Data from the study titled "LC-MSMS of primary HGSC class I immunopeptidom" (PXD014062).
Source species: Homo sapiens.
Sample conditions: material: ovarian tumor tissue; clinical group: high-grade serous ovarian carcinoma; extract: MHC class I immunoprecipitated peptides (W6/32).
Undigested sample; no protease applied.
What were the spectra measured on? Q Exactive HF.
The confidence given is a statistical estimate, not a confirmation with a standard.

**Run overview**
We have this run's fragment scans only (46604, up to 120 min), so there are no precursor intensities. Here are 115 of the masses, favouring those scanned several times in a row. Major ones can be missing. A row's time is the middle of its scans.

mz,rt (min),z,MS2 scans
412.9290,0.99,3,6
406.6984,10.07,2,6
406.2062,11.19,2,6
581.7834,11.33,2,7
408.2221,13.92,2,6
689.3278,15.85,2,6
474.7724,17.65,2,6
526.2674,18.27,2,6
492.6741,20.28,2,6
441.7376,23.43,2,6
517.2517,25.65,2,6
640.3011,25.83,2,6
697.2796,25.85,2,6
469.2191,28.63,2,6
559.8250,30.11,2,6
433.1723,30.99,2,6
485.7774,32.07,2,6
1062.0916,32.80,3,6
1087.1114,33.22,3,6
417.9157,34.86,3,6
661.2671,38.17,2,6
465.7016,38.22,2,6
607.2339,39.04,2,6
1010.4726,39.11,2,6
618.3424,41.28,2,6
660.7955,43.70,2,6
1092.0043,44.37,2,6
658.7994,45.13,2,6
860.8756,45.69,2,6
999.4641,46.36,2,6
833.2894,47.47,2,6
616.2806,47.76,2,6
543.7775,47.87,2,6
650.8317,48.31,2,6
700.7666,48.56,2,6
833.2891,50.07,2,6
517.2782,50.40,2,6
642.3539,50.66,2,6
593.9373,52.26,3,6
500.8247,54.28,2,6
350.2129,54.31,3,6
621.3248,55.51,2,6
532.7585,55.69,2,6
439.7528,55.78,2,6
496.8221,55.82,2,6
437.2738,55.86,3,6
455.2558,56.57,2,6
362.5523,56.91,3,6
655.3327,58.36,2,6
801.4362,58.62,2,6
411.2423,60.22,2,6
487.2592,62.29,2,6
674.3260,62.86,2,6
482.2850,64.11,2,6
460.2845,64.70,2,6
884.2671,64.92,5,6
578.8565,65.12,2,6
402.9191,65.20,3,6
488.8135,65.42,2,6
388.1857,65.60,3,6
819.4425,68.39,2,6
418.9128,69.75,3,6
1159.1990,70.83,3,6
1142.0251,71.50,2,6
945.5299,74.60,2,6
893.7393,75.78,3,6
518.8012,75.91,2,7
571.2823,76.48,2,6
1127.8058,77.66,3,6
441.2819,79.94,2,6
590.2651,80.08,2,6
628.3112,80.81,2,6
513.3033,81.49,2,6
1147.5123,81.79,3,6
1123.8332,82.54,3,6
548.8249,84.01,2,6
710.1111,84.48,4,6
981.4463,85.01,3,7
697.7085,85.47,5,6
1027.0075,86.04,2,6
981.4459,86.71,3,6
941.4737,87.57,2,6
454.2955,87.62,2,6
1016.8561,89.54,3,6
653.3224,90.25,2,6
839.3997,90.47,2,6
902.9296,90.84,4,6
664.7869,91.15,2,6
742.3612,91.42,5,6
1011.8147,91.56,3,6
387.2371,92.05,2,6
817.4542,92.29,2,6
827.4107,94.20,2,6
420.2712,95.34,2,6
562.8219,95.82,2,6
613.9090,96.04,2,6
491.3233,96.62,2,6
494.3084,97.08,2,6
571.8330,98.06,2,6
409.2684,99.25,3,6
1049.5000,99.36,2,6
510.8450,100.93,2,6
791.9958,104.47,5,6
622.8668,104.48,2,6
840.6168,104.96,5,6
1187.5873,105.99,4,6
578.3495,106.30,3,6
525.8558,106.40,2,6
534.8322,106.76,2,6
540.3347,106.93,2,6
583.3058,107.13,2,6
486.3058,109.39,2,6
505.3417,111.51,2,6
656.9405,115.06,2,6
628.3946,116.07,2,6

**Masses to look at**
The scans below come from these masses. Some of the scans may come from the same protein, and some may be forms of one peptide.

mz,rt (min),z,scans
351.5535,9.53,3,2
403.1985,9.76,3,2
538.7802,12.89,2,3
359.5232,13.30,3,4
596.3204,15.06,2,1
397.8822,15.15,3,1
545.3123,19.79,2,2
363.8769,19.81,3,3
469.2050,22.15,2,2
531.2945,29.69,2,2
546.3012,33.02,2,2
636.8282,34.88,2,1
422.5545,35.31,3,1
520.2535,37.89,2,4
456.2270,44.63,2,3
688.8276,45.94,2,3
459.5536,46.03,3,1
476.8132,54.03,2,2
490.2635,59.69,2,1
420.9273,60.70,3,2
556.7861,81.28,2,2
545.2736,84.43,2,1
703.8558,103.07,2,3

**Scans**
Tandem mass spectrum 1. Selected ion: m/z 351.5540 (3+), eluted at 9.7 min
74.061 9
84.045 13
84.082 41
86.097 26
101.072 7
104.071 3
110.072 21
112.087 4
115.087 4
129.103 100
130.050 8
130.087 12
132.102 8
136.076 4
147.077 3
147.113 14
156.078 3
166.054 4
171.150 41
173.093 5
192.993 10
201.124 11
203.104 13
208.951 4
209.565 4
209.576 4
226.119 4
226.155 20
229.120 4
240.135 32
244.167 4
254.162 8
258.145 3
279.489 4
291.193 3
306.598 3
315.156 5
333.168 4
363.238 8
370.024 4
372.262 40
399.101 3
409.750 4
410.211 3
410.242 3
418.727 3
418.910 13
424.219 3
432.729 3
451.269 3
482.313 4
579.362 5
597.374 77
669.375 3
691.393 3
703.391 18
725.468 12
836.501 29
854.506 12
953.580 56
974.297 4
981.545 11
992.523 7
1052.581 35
Likeliest peptide: VVEKPQPKK
Probability: 0.99
Source protein: CDC42 small effector protein 1 (CDC42SE1, Q9NRR8)
Peak assignments: 147.113 y1+, 74.061 y1++, 372.262 y3+, 597.374 y5+, 725.468 y6+, 363.238 y6++, 854.506 y7+, 953.580 y8+, 129.103 y1-H2O+, 130.087 y1-NH3+, 482.313 y4-H2O+, 836.501 y7-H2O+, 171.150 a2+, 451.269 internal-KPQP, 84.045 imm(E-H2O), 84.082 imm(K-NH3), 101.072 imm(Q)

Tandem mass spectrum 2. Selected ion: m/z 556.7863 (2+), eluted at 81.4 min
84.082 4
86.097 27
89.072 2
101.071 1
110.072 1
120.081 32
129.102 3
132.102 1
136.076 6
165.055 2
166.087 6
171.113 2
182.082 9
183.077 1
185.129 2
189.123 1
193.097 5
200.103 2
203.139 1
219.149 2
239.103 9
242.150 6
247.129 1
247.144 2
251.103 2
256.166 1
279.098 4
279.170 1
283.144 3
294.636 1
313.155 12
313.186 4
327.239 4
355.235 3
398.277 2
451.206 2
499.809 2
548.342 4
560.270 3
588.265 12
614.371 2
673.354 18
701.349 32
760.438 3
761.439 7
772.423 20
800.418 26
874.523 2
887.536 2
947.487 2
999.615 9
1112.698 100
Likeliest peptide: AQNHHLVFF
Probability: 0.99
Source protein: Protein HID1 (HID1, Q8IV36)
Peak assignments: 166.087 y1+, 313.155 y2+, 200.103 b2+, 451.206 b4+, 588.265 b5+, 294.636 b5++, 701.349 b6+, 800.418 b7+, 947.487 b8+, 183.077 b2-NH3+, 560.270 a5+, 673.354 a6+, 772.423 a7+, 86.097 imm(L/I), 101.071 imm(Q), 110.072 imm(H), 120.081 imm(F)

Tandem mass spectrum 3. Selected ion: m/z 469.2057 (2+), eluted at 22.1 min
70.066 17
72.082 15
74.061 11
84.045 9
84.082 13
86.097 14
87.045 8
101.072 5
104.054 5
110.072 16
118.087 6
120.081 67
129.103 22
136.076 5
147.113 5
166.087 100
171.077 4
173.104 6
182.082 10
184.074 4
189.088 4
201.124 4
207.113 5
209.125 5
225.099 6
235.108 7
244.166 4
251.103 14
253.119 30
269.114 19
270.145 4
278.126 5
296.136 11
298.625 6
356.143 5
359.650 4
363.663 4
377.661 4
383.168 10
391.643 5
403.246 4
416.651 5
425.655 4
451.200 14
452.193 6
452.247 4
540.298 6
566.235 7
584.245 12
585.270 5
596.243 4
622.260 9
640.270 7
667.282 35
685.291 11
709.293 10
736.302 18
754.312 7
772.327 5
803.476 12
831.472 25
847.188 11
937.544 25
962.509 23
Likeliest peptide: ASHSSNTSF
Probability: 0.99
Source protein: Zinc finger MYM-type protein 1 (ZMYM1, Q5SVZ6)
Peak assignments: 166.087 y1+, 253.119 y2+, 296.136 b3+, 383.168 b4+, 584.245 b6+, 685.291 b7+, 772.327 b8+, 235.108 y2-H2O+, 278.126 b3-H2O+, 452.193 b5-H2O+, 566.235 b6-H2O+, 667.282 b7-H2O+, 754.312 b8-H2O+, 377.661 b8-H2O++, 171.077 internal-TS-H2O, 189.088 internal-TS, 225.099 internal-SH, 74.061 imm(T), 110.072 imm(H), 120.081 imm(F)

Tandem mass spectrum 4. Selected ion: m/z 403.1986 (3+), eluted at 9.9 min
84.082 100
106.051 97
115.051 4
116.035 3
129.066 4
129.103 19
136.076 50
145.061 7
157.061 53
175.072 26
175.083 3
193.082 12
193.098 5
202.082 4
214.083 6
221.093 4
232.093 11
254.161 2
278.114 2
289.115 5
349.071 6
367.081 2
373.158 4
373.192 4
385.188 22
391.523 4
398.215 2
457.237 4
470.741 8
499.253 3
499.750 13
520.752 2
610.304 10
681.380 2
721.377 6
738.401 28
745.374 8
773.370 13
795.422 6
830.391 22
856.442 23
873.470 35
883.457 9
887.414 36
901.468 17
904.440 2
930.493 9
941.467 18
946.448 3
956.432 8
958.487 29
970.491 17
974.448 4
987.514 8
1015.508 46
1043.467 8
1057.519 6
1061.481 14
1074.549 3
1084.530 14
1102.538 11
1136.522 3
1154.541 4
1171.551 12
Likeliest peptide: not identified

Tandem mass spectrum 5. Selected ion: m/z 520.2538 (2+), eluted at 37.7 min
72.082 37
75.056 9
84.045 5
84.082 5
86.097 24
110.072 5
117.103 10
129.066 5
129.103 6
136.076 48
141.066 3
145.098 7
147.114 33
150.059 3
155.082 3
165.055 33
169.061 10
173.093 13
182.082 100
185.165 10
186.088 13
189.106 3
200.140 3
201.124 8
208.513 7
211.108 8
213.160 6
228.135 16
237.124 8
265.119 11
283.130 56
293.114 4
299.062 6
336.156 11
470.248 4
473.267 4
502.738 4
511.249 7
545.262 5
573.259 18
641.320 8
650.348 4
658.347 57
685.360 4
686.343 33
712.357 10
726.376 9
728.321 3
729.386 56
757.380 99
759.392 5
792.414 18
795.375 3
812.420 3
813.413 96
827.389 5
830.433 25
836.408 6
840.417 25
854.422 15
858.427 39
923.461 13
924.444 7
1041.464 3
Likeliest peptide: GQQRCIATY
Probability: 0.99
Source protein: WD repeat-containing protein 48 (WDR48, Q8TAF3)
Peak assignments: 182.082 y1+, 283.130 y2+, 854.422 y7+, 186.088 b2+, 470.248 b4+, 573.259 b5+, 686.343 b6+, 757.380 b7+, 858.427 b8+, 265.119 y2-H2O+, 336.156 y3-H2O+, 836.408 y7-H2O+, 169.061 b2-NH3+, 840.417 b8-H2O+, 545.262 a5+, 658.347 a6+, 729.386 a7+, 830.433 a8+, 511.249 prec-H2O++, 145.098 internal-AT-CO, 155.082 internal-AT-H2O, 173.093 internal-AT, 84.045 imm(Q-NH3), 86.097 imm(L/I), 136.076 imm(Y)

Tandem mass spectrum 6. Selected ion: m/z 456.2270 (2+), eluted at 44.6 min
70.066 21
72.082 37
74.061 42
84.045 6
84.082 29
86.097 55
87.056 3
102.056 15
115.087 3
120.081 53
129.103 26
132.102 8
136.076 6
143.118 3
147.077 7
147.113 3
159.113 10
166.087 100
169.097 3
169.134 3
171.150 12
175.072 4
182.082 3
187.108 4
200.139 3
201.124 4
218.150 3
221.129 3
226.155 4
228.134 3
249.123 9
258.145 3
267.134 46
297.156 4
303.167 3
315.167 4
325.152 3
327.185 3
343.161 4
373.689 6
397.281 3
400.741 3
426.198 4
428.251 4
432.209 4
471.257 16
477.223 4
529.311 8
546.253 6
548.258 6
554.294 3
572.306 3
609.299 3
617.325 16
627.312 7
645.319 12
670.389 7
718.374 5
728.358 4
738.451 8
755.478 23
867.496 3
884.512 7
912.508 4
Likeliest peptide: SSKEGGVTF
Probability: 0.95
Source protein: Signal transducer and activator of transcription 3 (STAT3, P40763)
Peak assignments: 166.087 y1+, 267.134 y2+, 175.072 b2+, 303.167 b3+, 432.209 b4+, 546.253 b6+, 645.319 b7+, 373.689 b8++, 249.123 y2-H2O+, 627.312 b7-H2O+, 728.358 b8-H2O+, 147.077 a2+, 617.325 a7+, 201.124 internal-VT, 258.145 internal-KE, 297.156 internal-KEG-H2O, 315.167 internal-KEG, 343.161 internal-EGGV, 72.082 imm(V), 74.061 imm(T), 84.045 imm(E-H2O), 84.082 imm(K-NH3), 102.056 imm(E), 120.081 imm(F)

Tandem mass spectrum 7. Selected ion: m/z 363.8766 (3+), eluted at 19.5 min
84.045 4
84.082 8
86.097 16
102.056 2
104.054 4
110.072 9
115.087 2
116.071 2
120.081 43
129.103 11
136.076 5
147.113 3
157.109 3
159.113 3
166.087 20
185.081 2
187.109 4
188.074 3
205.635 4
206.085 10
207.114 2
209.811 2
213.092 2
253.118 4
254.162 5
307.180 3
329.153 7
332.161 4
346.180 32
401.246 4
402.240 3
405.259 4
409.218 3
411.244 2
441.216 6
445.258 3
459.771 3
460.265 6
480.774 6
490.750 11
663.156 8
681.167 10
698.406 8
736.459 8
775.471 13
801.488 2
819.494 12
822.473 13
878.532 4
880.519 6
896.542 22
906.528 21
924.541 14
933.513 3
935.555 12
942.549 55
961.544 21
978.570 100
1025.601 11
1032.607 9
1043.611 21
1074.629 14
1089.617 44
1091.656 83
Likeliest peptide: RPRPTKTSF
Probability: 0.99
Source protein: Zinc finger CCCH domain-containing protein 7B (ZC3H7B, Q9UGR2)
Peak assignments: 166.087 y1+, 253.118 y2+, 933.513 y8+, 254.162 b2+, 205.635 b3++, 736.459 b6+, 924.541 b8+, 819.494 b7-H2O+, 906.528 b8-H2O+, 896.542 a8+, 1089.617 prec+, 84.082 imm(K-NH3), 120.081 imm(F)

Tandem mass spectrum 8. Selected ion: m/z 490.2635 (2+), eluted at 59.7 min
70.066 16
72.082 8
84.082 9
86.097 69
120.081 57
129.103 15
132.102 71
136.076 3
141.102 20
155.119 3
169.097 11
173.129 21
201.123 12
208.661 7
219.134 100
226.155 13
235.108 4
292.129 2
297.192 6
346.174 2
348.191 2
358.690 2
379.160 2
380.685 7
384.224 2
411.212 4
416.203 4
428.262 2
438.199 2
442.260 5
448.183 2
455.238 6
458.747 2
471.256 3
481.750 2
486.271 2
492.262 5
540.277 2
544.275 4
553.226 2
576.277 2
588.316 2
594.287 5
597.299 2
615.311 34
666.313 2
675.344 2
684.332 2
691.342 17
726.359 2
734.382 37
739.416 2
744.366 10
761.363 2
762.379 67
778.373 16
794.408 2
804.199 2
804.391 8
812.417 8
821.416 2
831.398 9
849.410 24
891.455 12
Likeliest peptide: KPSFQSSAK
Probability: 0.35
Could also be: KEKDNFKA - 0.25
More than one sequence is compatible with the scan.
Source protein: GAS2-like protein 3 (GAS2L3, Q86XJ1), if the peptide is right
Peak assignments (first sequence): 226.155 b2+, 588.316 b5+, 675.344 b6+, 762.379 b7+, 129.103 y1-H2O+, 201.123 y2-NH3+, 744.366 b7-H2O+, 734.382 a7+, 481.750 prec-NH3++, 70.066 imm(P), 84.082 imm(K-NH3), 120.081 imm(F)

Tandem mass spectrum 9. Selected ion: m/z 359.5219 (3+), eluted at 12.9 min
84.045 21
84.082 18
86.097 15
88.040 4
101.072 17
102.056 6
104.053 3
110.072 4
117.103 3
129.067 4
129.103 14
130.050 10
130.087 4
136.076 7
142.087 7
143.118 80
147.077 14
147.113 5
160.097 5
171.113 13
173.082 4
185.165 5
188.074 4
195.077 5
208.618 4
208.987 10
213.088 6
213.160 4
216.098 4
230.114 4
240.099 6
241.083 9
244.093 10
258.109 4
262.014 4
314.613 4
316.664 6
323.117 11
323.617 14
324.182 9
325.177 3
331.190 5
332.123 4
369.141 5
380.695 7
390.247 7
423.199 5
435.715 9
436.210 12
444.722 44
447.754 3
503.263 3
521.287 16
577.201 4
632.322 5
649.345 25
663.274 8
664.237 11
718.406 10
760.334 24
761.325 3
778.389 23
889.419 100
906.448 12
Likeliest peptide: AVQEQMRSK
Probability: 0.99
Source protein: CDC42 small effector protein 1 (CDC42SE1, Q9NRR8)
Peak assignments: 147.113 y1+, 390.247 y3+, 521.287 y4+, 649.345 y5+, 325.177 y5++, 778.389 y6+, 906.448 y7+, 503.263 y8++, 171.113 b2+, 129.103 y1-H2O+, 130.087 y1-NH3+, 632.322 y5-NH3+, 316.664 y5-NH3++, 380.695 y6-H2O++, 889.419 y7-NH3+, 444.722 y7-H2O++, 143.118 a2+, 230.114 internal-QE-CO, 240.099 internal-QE-H2O, 258.109 internal-QE, 84.045 imm(E-H2O), 84.082 imm(K-NH3), 101.072 imm(Q), 102.056 imm(E), 104.053 imm(M)

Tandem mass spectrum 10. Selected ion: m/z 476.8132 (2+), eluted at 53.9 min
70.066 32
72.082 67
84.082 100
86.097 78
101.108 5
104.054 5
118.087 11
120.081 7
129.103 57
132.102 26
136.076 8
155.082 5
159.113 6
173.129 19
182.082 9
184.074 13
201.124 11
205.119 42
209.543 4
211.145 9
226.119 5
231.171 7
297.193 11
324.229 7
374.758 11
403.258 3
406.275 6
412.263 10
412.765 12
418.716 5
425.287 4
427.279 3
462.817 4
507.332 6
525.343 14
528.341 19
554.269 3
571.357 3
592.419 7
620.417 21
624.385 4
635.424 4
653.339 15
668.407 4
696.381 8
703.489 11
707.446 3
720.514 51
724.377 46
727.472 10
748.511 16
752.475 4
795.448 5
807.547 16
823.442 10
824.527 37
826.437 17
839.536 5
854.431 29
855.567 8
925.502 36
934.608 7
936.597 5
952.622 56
Likeliest peptide: KPAKPLISV
Probability: 0.99
Source protein: Zinc finger MYM-type protein 1 (ZMYM1, Q5SVZ6)
Peak assignments: 118.087 y1+, 205.119 y2+, 528.341 y5+, 727.472 y7+, 824.527 y8+, 412.765 y8++, 297.193 b3+, 425.287 b4+, 635.424 b6+, 748.511 b7+, 374.758 b7++, 101.108 a1+, 720.514 a7+, 952.622 prec+, 324.229 internal-PLI, 507.332 internal-PAKPL, 620.417 internal-PAKPLI, 70.066 imm(P), 72.082 imm(V), 84.082 imm(K-NH3), 86.097 imm(L/I)

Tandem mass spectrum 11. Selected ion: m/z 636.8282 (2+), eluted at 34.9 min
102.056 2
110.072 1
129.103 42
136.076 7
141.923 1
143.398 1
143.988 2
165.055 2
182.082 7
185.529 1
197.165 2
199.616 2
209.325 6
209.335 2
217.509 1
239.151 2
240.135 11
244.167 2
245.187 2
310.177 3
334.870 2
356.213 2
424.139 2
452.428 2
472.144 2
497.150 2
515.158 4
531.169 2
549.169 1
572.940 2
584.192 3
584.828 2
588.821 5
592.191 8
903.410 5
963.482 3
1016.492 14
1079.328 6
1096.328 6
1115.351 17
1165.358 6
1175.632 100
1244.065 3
Likeliest peptide: KQIYTAEEKY
Probability: 0.90
Source protein: Structural maintenance of chromosomes protein 5 (SMC5, Q8IY18)
Peak assignments: 182.082 y1+, 310.177 y2+, 903.410 y7+, 1016.492 y8+, 963.482 b8+, 239.151 b2-H2O+, 240.135 b2-NH3+, 102.056 imm(E), 136.076 imm(Y)

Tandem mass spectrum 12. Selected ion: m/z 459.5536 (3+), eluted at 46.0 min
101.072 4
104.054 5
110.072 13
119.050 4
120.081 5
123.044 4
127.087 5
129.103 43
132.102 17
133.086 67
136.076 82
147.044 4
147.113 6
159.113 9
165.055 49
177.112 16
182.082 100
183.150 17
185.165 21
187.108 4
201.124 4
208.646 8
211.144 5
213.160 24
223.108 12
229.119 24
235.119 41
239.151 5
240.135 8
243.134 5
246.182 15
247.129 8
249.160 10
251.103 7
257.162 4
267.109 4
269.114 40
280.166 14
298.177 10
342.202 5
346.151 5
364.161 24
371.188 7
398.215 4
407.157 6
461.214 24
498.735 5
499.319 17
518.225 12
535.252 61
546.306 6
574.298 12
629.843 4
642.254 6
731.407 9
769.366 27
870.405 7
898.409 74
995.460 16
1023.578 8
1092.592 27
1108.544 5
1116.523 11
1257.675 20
Likeliest peptide: KQYDPHEPISY
Probability: 0.99
Source protein: Diacylglycerol kinase gamma (DGKG, P49619)
Peak assignments: 182.082 y1+, 269.114 y2+, 257.162 b2+, 535.252 b4+, 769.366 b6+, 898.409 b7+, 995.460 b8+, 1108.544 b9+, 251.103 y2-H2O+, 239.151 b2-H2O+, 240.135 b2-NH3+, 120.081 b2-H2O++, 518.225 b4-NH3+, 183.150 internal-PI-CO, 201.124 internal-IS, 211.144 internal-PI, 235.119 internal-PH, 267.109 internal-HE, 280.166 internal-PIS-H2O, 298.177 internal-PIS, 346.151 internal-PHE-H2O, 364.161 internal-PHE, 407.157 internal-QYD, 461.214 internal-PHEP, 574.298 internal-PHEPI, 101.072 imm(Q), 110.072 imm(H), 136.076 imm(Y)

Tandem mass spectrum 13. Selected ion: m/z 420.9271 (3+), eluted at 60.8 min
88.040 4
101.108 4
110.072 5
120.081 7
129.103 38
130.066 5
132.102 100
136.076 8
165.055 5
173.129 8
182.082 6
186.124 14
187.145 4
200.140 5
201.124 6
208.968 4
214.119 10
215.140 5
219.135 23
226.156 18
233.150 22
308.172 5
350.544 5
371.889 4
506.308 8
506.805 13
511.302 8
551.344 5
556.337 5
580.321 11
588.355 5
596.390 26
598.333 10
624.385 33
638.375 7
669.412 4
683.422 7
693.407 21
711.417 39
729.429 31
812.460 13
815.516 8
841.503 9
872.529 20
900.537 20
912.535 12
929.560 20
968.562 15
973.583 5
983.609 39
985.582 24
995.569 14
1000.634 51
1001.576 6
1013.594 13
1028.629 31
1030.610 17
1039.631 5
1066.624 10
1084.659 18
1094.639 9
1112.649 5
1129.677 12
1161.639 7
Likeliest peptide: KPKSFKVNVTL
Probability: 0.99
Source protein: Cytochrome P450 1B1 (CYP1B1, Q16678)
Peak assignments: 132.102 y1+, 233.150 y2+, 226.156 b2+, 588.355 b5+, 815.516 b7+, 929.560 b8+, 1028.629 b9+, 1129.677 b10+, 215.140 y2-H2O+, 912.535 b8-NH3+, 506.308 b9-NH3++, 1112.649 b10-NH3+, 556.337 b10-H2O++, 101.108 a1+, 1000.634 a9+, 120.081 imm(F)

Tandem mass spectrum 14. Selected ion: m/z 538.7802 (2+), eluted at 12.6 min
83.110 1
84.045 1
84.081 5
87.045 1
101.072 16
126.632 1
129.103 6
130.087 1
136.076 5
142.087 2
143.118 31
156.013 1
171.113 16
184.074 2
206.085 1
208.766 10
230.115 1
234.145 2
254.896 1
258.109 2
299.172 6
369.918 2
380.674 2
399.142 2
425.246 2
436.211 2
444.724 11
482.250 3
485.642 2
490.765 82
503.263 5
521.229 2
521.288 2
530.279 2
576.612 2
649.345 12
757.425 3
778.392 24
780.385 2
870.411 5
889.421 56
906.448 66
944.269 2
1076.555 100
Same neutral mass as scan 9, in a different charge state and at about the same time. Shared peaks include that scan's b2+, y4+, y5+, y6+, y7+ and y8++.
Likeliest peptide: AVQEQMRSK
Probability: 0.99
Source protein: CDC42 small effector protein 1 (CDC42SE1, Q9NRR8)
Peak assignments: 234.145 y2+, 521.288 y4+, 649.345 y5+, 778.392 y6+, 906.448 y7+, 503.263 y8++, 171.113 b2+, 299.172 b3+, 129.103 y1-H2O+, 130.087 y1-NH3+, 889.421 y7-NH3+, 444.724 y7-H2O++, 143.118 a2+, 1076.555 prec+, 230.115 internal-QE-CO, 258.109 internal-QE, 84.045 imm(E-H2O), 84.081 imm(K-NH3), 101.072 imm(Q)

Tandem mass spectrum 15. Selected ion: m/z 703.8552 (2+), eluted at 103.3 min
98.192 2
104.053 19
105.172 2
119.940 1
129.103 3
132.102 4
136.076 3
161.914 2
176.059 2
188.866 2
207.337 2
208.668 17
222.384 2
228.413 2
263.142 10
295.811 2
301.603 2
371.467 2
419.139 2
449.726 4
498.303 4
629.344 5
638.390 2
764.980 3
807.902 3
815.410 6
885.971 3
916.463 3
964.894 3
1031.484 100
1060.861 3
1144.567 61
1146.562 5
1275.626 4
Likeliest peptide: RLLDMGETDLML
Probability: 0.99
Source protein: Protein unc-45 homolog A (UNC45A, Q9H3U1)
Peak assignments: 132.102 y1+, 263.142 y2+, 498.303 b4+, 629.344 b5+, 815.410 b7+, 916.463 b8+, 1031.484 b9+, 1144.567 b10+, 449.726 b8-H2O++, 104.053 imm(M)

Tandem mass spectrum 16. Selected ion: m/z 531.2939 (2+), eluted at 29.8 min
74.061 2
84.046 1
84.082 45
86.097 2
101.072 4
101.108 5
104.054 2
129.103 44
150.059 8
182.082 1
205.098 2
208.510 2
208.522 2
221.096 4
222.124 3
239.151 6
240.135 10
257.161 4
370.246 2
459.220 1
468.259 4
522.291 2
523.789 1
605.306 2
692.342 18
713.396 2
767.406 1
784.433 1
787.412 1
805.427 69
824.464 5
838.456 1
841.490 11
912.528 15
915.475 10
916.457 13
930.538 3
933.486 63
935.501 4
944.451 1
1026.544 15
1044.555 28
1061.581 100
Likeliest peptide: KQISRVEAM
Probability: 0.99
Source protein: Tudor-interacting repair regulator protein (NUDT16L1, Q9BRJ7)
Peak assignments: 150.059 y1+, 221.096 y2+, 605.306 y5+, 692.342 y6+, 805.427 y7+, 933.486 y8+, 257.161 b2+, 370.246 b3+, 841.490 b7+, 912.528 b8+, 787.412 y7-H2O+, 915.475 y8-H2O+, 916.457 y8-NH3+, 239.151 b2-H2O+, 240.135 b2-NH3+, 824.464 b7-NH3+, 101.108 a1+, 522.291 prec-H2O++, 1061.581 prec+, 84.046 imm(E-H2O), 84.082 imm(K-NH3), 86.097 imm(L/I), 101.072 imm(Q), 104.054 imm(M)

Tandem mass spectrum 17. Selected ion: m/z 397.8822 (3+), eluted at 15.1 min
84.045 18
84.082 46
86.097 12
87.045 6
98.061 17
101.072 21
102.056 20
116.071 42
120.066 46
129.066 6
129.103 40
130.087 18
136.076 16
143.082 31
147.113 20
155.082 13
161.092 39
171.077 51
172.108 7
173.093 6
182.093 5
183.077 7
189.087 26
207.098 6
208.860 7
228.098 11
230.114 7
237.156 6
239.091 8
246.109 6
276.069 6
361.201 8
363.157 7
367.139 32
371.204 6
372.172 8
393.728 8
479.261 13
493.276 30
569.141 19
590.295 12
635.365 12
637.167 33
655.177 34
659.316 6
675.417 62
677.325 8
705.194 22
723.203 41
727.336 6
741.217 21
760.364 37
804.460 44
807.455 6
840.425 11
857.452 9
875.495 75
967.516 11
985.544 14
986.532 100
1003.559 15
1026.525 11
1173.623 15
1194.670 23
Likeliest peptide: STQAEGTRTLK
Probability: 0.99
Source protein: Nucleoporin NUP188 (NUP188, Q5SRE5)
Peak assignments: 147.113 y1+, 675.417 y6+, 804.460 y7+, 875.495 y8+, 1003.559 y9+, 189.087 b2+, 129.103 y1-H2O+, 130.087 y1-NH3+, 393.728 y7-H2O++, 985.544 y9-H2O+, 986.532 y9-NH3+, 493.276 y9-H2O++, 171.077 b2-H2O+, 161.092 a2+, 84.045 imm(E-H2O), 84.082 imm(K-NH3), 86.097 imm(L/I), 101.072 imm(Q), 102.056 imm(E)

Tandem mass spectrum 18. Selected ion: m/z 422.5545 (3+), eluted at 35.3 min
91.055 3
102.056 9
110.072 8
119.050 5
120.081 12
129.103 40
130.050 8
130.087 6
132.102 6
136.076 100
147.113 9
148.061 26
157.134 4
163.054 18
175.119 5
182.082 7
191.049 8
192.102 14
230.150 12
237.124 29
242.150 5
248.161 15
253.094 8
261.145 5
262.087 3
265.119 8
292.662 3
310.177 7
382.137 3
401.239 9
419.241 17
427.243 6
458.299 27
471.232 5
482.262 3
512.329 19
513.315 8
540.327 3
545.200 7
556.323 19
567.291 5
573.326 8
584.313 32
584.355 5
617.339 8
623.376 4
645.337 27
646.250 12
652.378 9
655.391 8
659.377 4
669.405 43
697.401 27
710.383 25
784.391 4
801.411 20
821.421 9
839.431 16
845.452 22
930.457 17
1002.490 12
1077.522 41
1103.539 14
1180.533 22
Likeliest peptide: AQRALDEATKY
Probability: 0.99
Source protein: Medium-chain specific acyl-CoA dehydrogenase, mitochondrial (ACADM, P11310)
Peak assignments: 182.082 y1+, 310.177 y2+, 482.262 y4+, 427.243 b4+, 540.327 b5+, 784.391 b7+, 512.329 a5+, 102.056 imm(E), 136.076 imm(Y)
Probably mixed in: SCAAGRPAL (2+, m/z 423.22): 132.102 y1+, 191.049 b2+, 262.087 b3+, 513.315 y5+, 584.355 y6+, 655.391 y7+

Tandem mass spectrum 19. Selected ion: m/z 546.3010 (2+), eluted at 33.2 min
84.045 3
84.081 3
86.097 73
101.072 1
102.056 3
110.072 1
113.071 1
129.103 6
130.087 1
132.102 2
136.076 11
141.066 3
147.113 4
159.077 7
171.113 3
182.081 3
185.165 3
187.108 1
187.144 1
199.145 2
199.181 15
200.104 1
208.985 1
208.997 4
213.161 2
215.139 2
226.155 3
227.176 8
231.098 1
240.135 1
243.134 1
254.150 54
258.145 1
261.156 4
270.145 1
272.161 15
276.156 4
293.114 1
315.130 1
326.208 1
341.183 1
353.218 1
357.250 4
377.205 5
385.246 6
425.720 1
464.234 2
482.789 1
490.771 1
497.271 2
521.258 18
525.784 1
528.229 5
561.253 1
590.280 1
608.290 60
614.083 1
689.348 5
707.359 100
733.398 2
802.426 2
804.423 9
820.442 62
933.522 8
Likeliest peptide: GTIIVSGSTEK
Probability: 0.99
Source protein: WD repeat-containing protein 48 (WDR48, Q8TAF3)
Peak assignments: 147.113 y1+, 276.156 y2+, 377.205 y3+, 464.234 y4+, 521.258 y5+, 608.290 y6+, 707.359 y7+, 820.442 y8+, 933.522 y9+, 159.077 b2+, 272.161 b3+, 385.246 b4+, 129.103 y1-H2O+, 130.087 y1-NH3+, 258.145 y2-H2O+, 590.280 y6-H2O+, 689.348 y7-H2O+, 802.426 y8-H2O+, 141.066 b2-H2O+, 254.150 b3-H2O+, 357.250 a4+, 185.165 internal-IV-CO, 187.108 internal-VS, 187.144 internal-TI-CO, 199.181 internal-II-CO, 213.161 internal-IV, 215.139 internal-TI, 227.176 internal-II, 231.098 internal-TE, 84.045 imm(E-H2O), 84.081 imm(K-NH3), 86.097 imm(L/I), 102.056 imm(E)

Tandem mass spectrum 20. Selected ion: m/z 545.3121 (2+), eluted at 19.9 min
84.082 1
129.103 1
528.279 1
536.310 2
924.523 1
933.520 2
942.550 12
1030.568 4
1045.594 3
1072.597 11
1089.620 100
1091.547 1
Likeliest peptide: RPRPTKTSF
Probability: 0.90
Source protein: Zinc finger CCCH domain-containing protein 7B (ZC3H7B, Q9UGR2)
Peak assignments: 933.520 y8+, 924.523 b8+, 536.310 prec-H2O++, 1089.620 prec+, 84.082 imm(K-NH3)

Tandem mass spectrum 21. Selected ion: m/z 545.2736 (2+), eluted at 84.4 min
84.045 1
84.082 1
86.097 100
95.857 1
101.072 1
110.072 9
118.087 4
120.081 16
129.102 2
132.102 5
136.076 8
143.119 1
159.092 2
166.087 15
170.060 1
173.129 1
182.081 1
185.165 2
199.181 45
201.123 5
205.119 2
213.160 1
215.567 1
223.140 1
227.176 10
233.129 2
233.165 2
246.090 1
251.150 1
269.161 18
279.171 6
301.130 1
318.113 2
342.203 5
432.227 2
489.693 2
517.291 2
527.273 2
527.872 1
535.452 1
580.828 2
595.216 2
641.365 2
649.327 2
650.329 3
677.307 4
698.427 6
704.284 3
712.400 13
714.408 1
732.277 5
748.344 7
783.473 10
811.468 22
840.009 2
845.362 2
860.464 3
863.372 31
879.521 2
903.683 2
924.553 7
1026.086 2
Likeliest peptide: LLDAMNYHL
Probability: 0.99
Source protein: Kelch-like protein 14 (KLHL14, Q9P2G3)
Peak assignments: 132.102 y1+, 269.161 y2+, 432.227 y3+, 677.307 y5+, 748.344 y6+, 863.372 y7+, 227.176 b2+, 342.203 b3+, 251.150 y2-H2O+, 845.362 y7-H2O+, 199.181 a2+, 246.090 internal-MN, 301.130 internal-YH, 318.113 internal-DAM, 86.097 imm(L/I), 110.072 imm(H), 136.076 imm(Y)

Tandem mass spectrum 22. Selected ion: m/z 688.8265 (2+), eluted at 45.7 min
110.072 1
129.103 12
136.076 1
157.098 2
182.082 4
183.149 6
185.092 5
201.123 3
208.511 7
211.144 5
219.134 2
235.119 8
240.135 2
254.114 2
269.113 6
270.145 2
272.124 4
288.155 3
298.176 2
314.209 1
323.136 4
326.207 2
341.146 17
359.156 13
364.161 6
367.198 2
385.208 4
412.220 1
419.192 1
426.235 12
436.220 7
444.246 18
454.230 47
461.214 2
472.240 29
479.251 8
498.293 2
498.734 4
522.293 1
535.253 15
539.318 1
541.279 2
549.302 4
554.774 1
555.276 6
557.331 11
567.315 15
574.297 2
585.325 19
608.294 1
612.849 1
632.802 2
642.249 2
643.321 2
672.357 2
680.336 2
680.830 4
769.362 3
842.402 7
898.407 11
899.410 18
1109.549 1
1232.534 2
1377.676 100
The same neutral mass as scan 12, at another charge and at about the same time. Shared peaks include that scan's b4+, b6+, b7+, y1+ and y2+.
Likeliest peptide: KQYDPHEPISY
Probability: 0.90
Source protein: Diacylglycerol kinase gamma (DGKG, P49619)
Peak assignments: 182.082 y1+, 269.113 y2+, 479.251 y4+, 608.294 y5+, 842.402 y7+, 535.253 b4+, 769.362 b6+, 898.407 b7+, 554.774 b9++, 240.135 b2-NH3+, 110.072 imm(H), 136.076 imm(Y)

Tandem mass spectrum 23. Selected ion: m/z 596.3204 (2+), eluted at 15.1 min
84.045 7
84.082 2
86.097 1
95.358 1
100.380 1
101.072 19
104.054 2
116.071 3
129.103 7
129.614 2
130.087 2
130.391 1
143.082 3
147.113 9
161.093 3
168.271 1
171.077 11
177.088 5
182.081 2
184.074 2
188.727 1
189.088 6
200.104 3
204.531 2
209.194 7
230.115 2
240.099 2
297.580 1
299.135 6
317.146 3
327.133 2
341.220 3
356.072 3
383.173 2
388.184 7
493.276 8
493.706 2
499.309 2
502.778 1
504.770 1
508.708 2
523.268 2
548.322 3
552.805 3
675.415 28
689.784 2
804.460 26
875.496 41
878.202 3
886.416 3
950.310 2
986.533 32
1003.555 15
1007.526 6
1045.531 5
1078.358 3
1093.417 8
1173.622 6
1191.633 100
Same neutral mass as scan 17, in a different charge state and at about the same time. Recurring here: scan 17's b2+, y1+, y6+, y7+, y8+ and y9+.
Likeliest peptide: STQAEGTRTLK
Probability: 0.99
Source protein: Nucleoporin NUP188 (NUP188, Q5SRE5)
Peak assignments: 147.113 y1+, 675.415 y6+, 804.460 y7+, 875.496 y8+, 1003.555 y9+, 552.805 y10++, 189.088 b2+, 317.146 b3+, 388.184 b4+, 1045.531 b10+, 523.268 b10++, 129.103 y1-H2O+, 130.087 y1-NH3+, 986.533 y9-NH3+, 493.276 y9-H2O++, 171.077 b2-H2O+, 299.135 b3-H2O+, 161.093 a2+, 1191.633 prec+, 200.104 internal-QA, 230.115 internal-TQ, 84.045 imm(E-H2O), 84.082 imm(K-NH3), 86.097 imm(L/I), 101.072 imm(Q)

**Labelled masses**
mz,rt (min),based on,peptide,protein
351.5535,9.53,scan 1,VVEKPQPKK,CDC42SE1
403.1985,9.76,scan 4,unassigned,-
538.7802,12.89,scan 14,AVQEQMRSK,CDC42SE1
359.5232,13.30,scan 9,AVQEQMRSK,CDC42SE1
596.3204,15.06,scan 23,STQAEGTRTLK,NUP188
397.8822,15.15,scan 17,STQAEGTRTLK,NUP188
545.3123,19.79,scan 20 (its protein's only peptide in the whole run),RPRPTKTSF,ZC3H7B (rests on one peptide)
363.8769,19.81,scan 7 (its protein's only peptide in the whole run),RPRPTKTSF,ZC3H7B (rests on one peptide)
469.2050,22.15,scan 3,ASHSSNTSF,ZMYM1
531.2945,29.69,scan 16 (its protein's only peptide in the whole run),KQISRVEAM,NUDT16L1 (rests on one peptide)
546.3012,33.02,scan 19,GTIIVSGSTEK,WDR48
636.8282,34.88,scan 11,KQIYTAEEKY,SMC5
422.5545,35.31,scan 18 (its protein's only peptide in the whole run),AQRALDEATKY,ACADM (rests on one peptide)
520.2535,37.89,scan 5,GQQRCIATY,WDR48
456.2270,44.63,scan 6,SSKEGGVTF,STAT3
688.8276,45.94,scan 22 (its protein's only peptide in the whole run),KQYDPHEPISY,DGKG (rests on one peptide)
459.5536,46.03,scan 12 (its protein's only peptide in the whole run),KQYDPHEPISY,DGKG (rests on one peptide)
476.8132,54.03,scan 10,KPAKPLISV,ZMYM1
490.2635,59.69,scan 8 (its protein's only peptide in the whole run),KPSFQSSAK (only a guess),"GAS2L3, if the peptide is right (rests on one peptide)"
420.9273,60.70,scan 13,KPKSFKVNVTL,CYP1B1
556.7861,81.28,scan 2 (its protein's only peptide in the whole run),AQNHHLVFF,HID1 (rests on one peptide)
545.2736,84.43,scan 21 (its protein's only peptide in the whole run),LLDAMNYHL,KLHL14 (rests on one peptide)
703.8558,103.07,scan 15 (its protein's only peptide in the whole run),RLLDMGETDLML,UNC45A (rests on one peptide)

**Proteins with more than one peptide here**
- Scans 1, 9 and 14: 2 peptides of CDC42 small effector protein 1 (CDC42SE1, Q9NRR8). These scans cover residues 12-20 and 58-66 of its 79 residues.
- Scans 3 and 10: 2 peptides of Zinc finger MYM-type protein 1 (ZMYM1, Q5SVZ6). These scans cover residues 270-278 and 834-842 of its 1142 residues.
- Scans 5 and 19: 2 peptides of WD repeat-containing protein 48 (WDR48, Q8TAF3). These scans cover residues 180-190 and 240-248 of its 677 residues.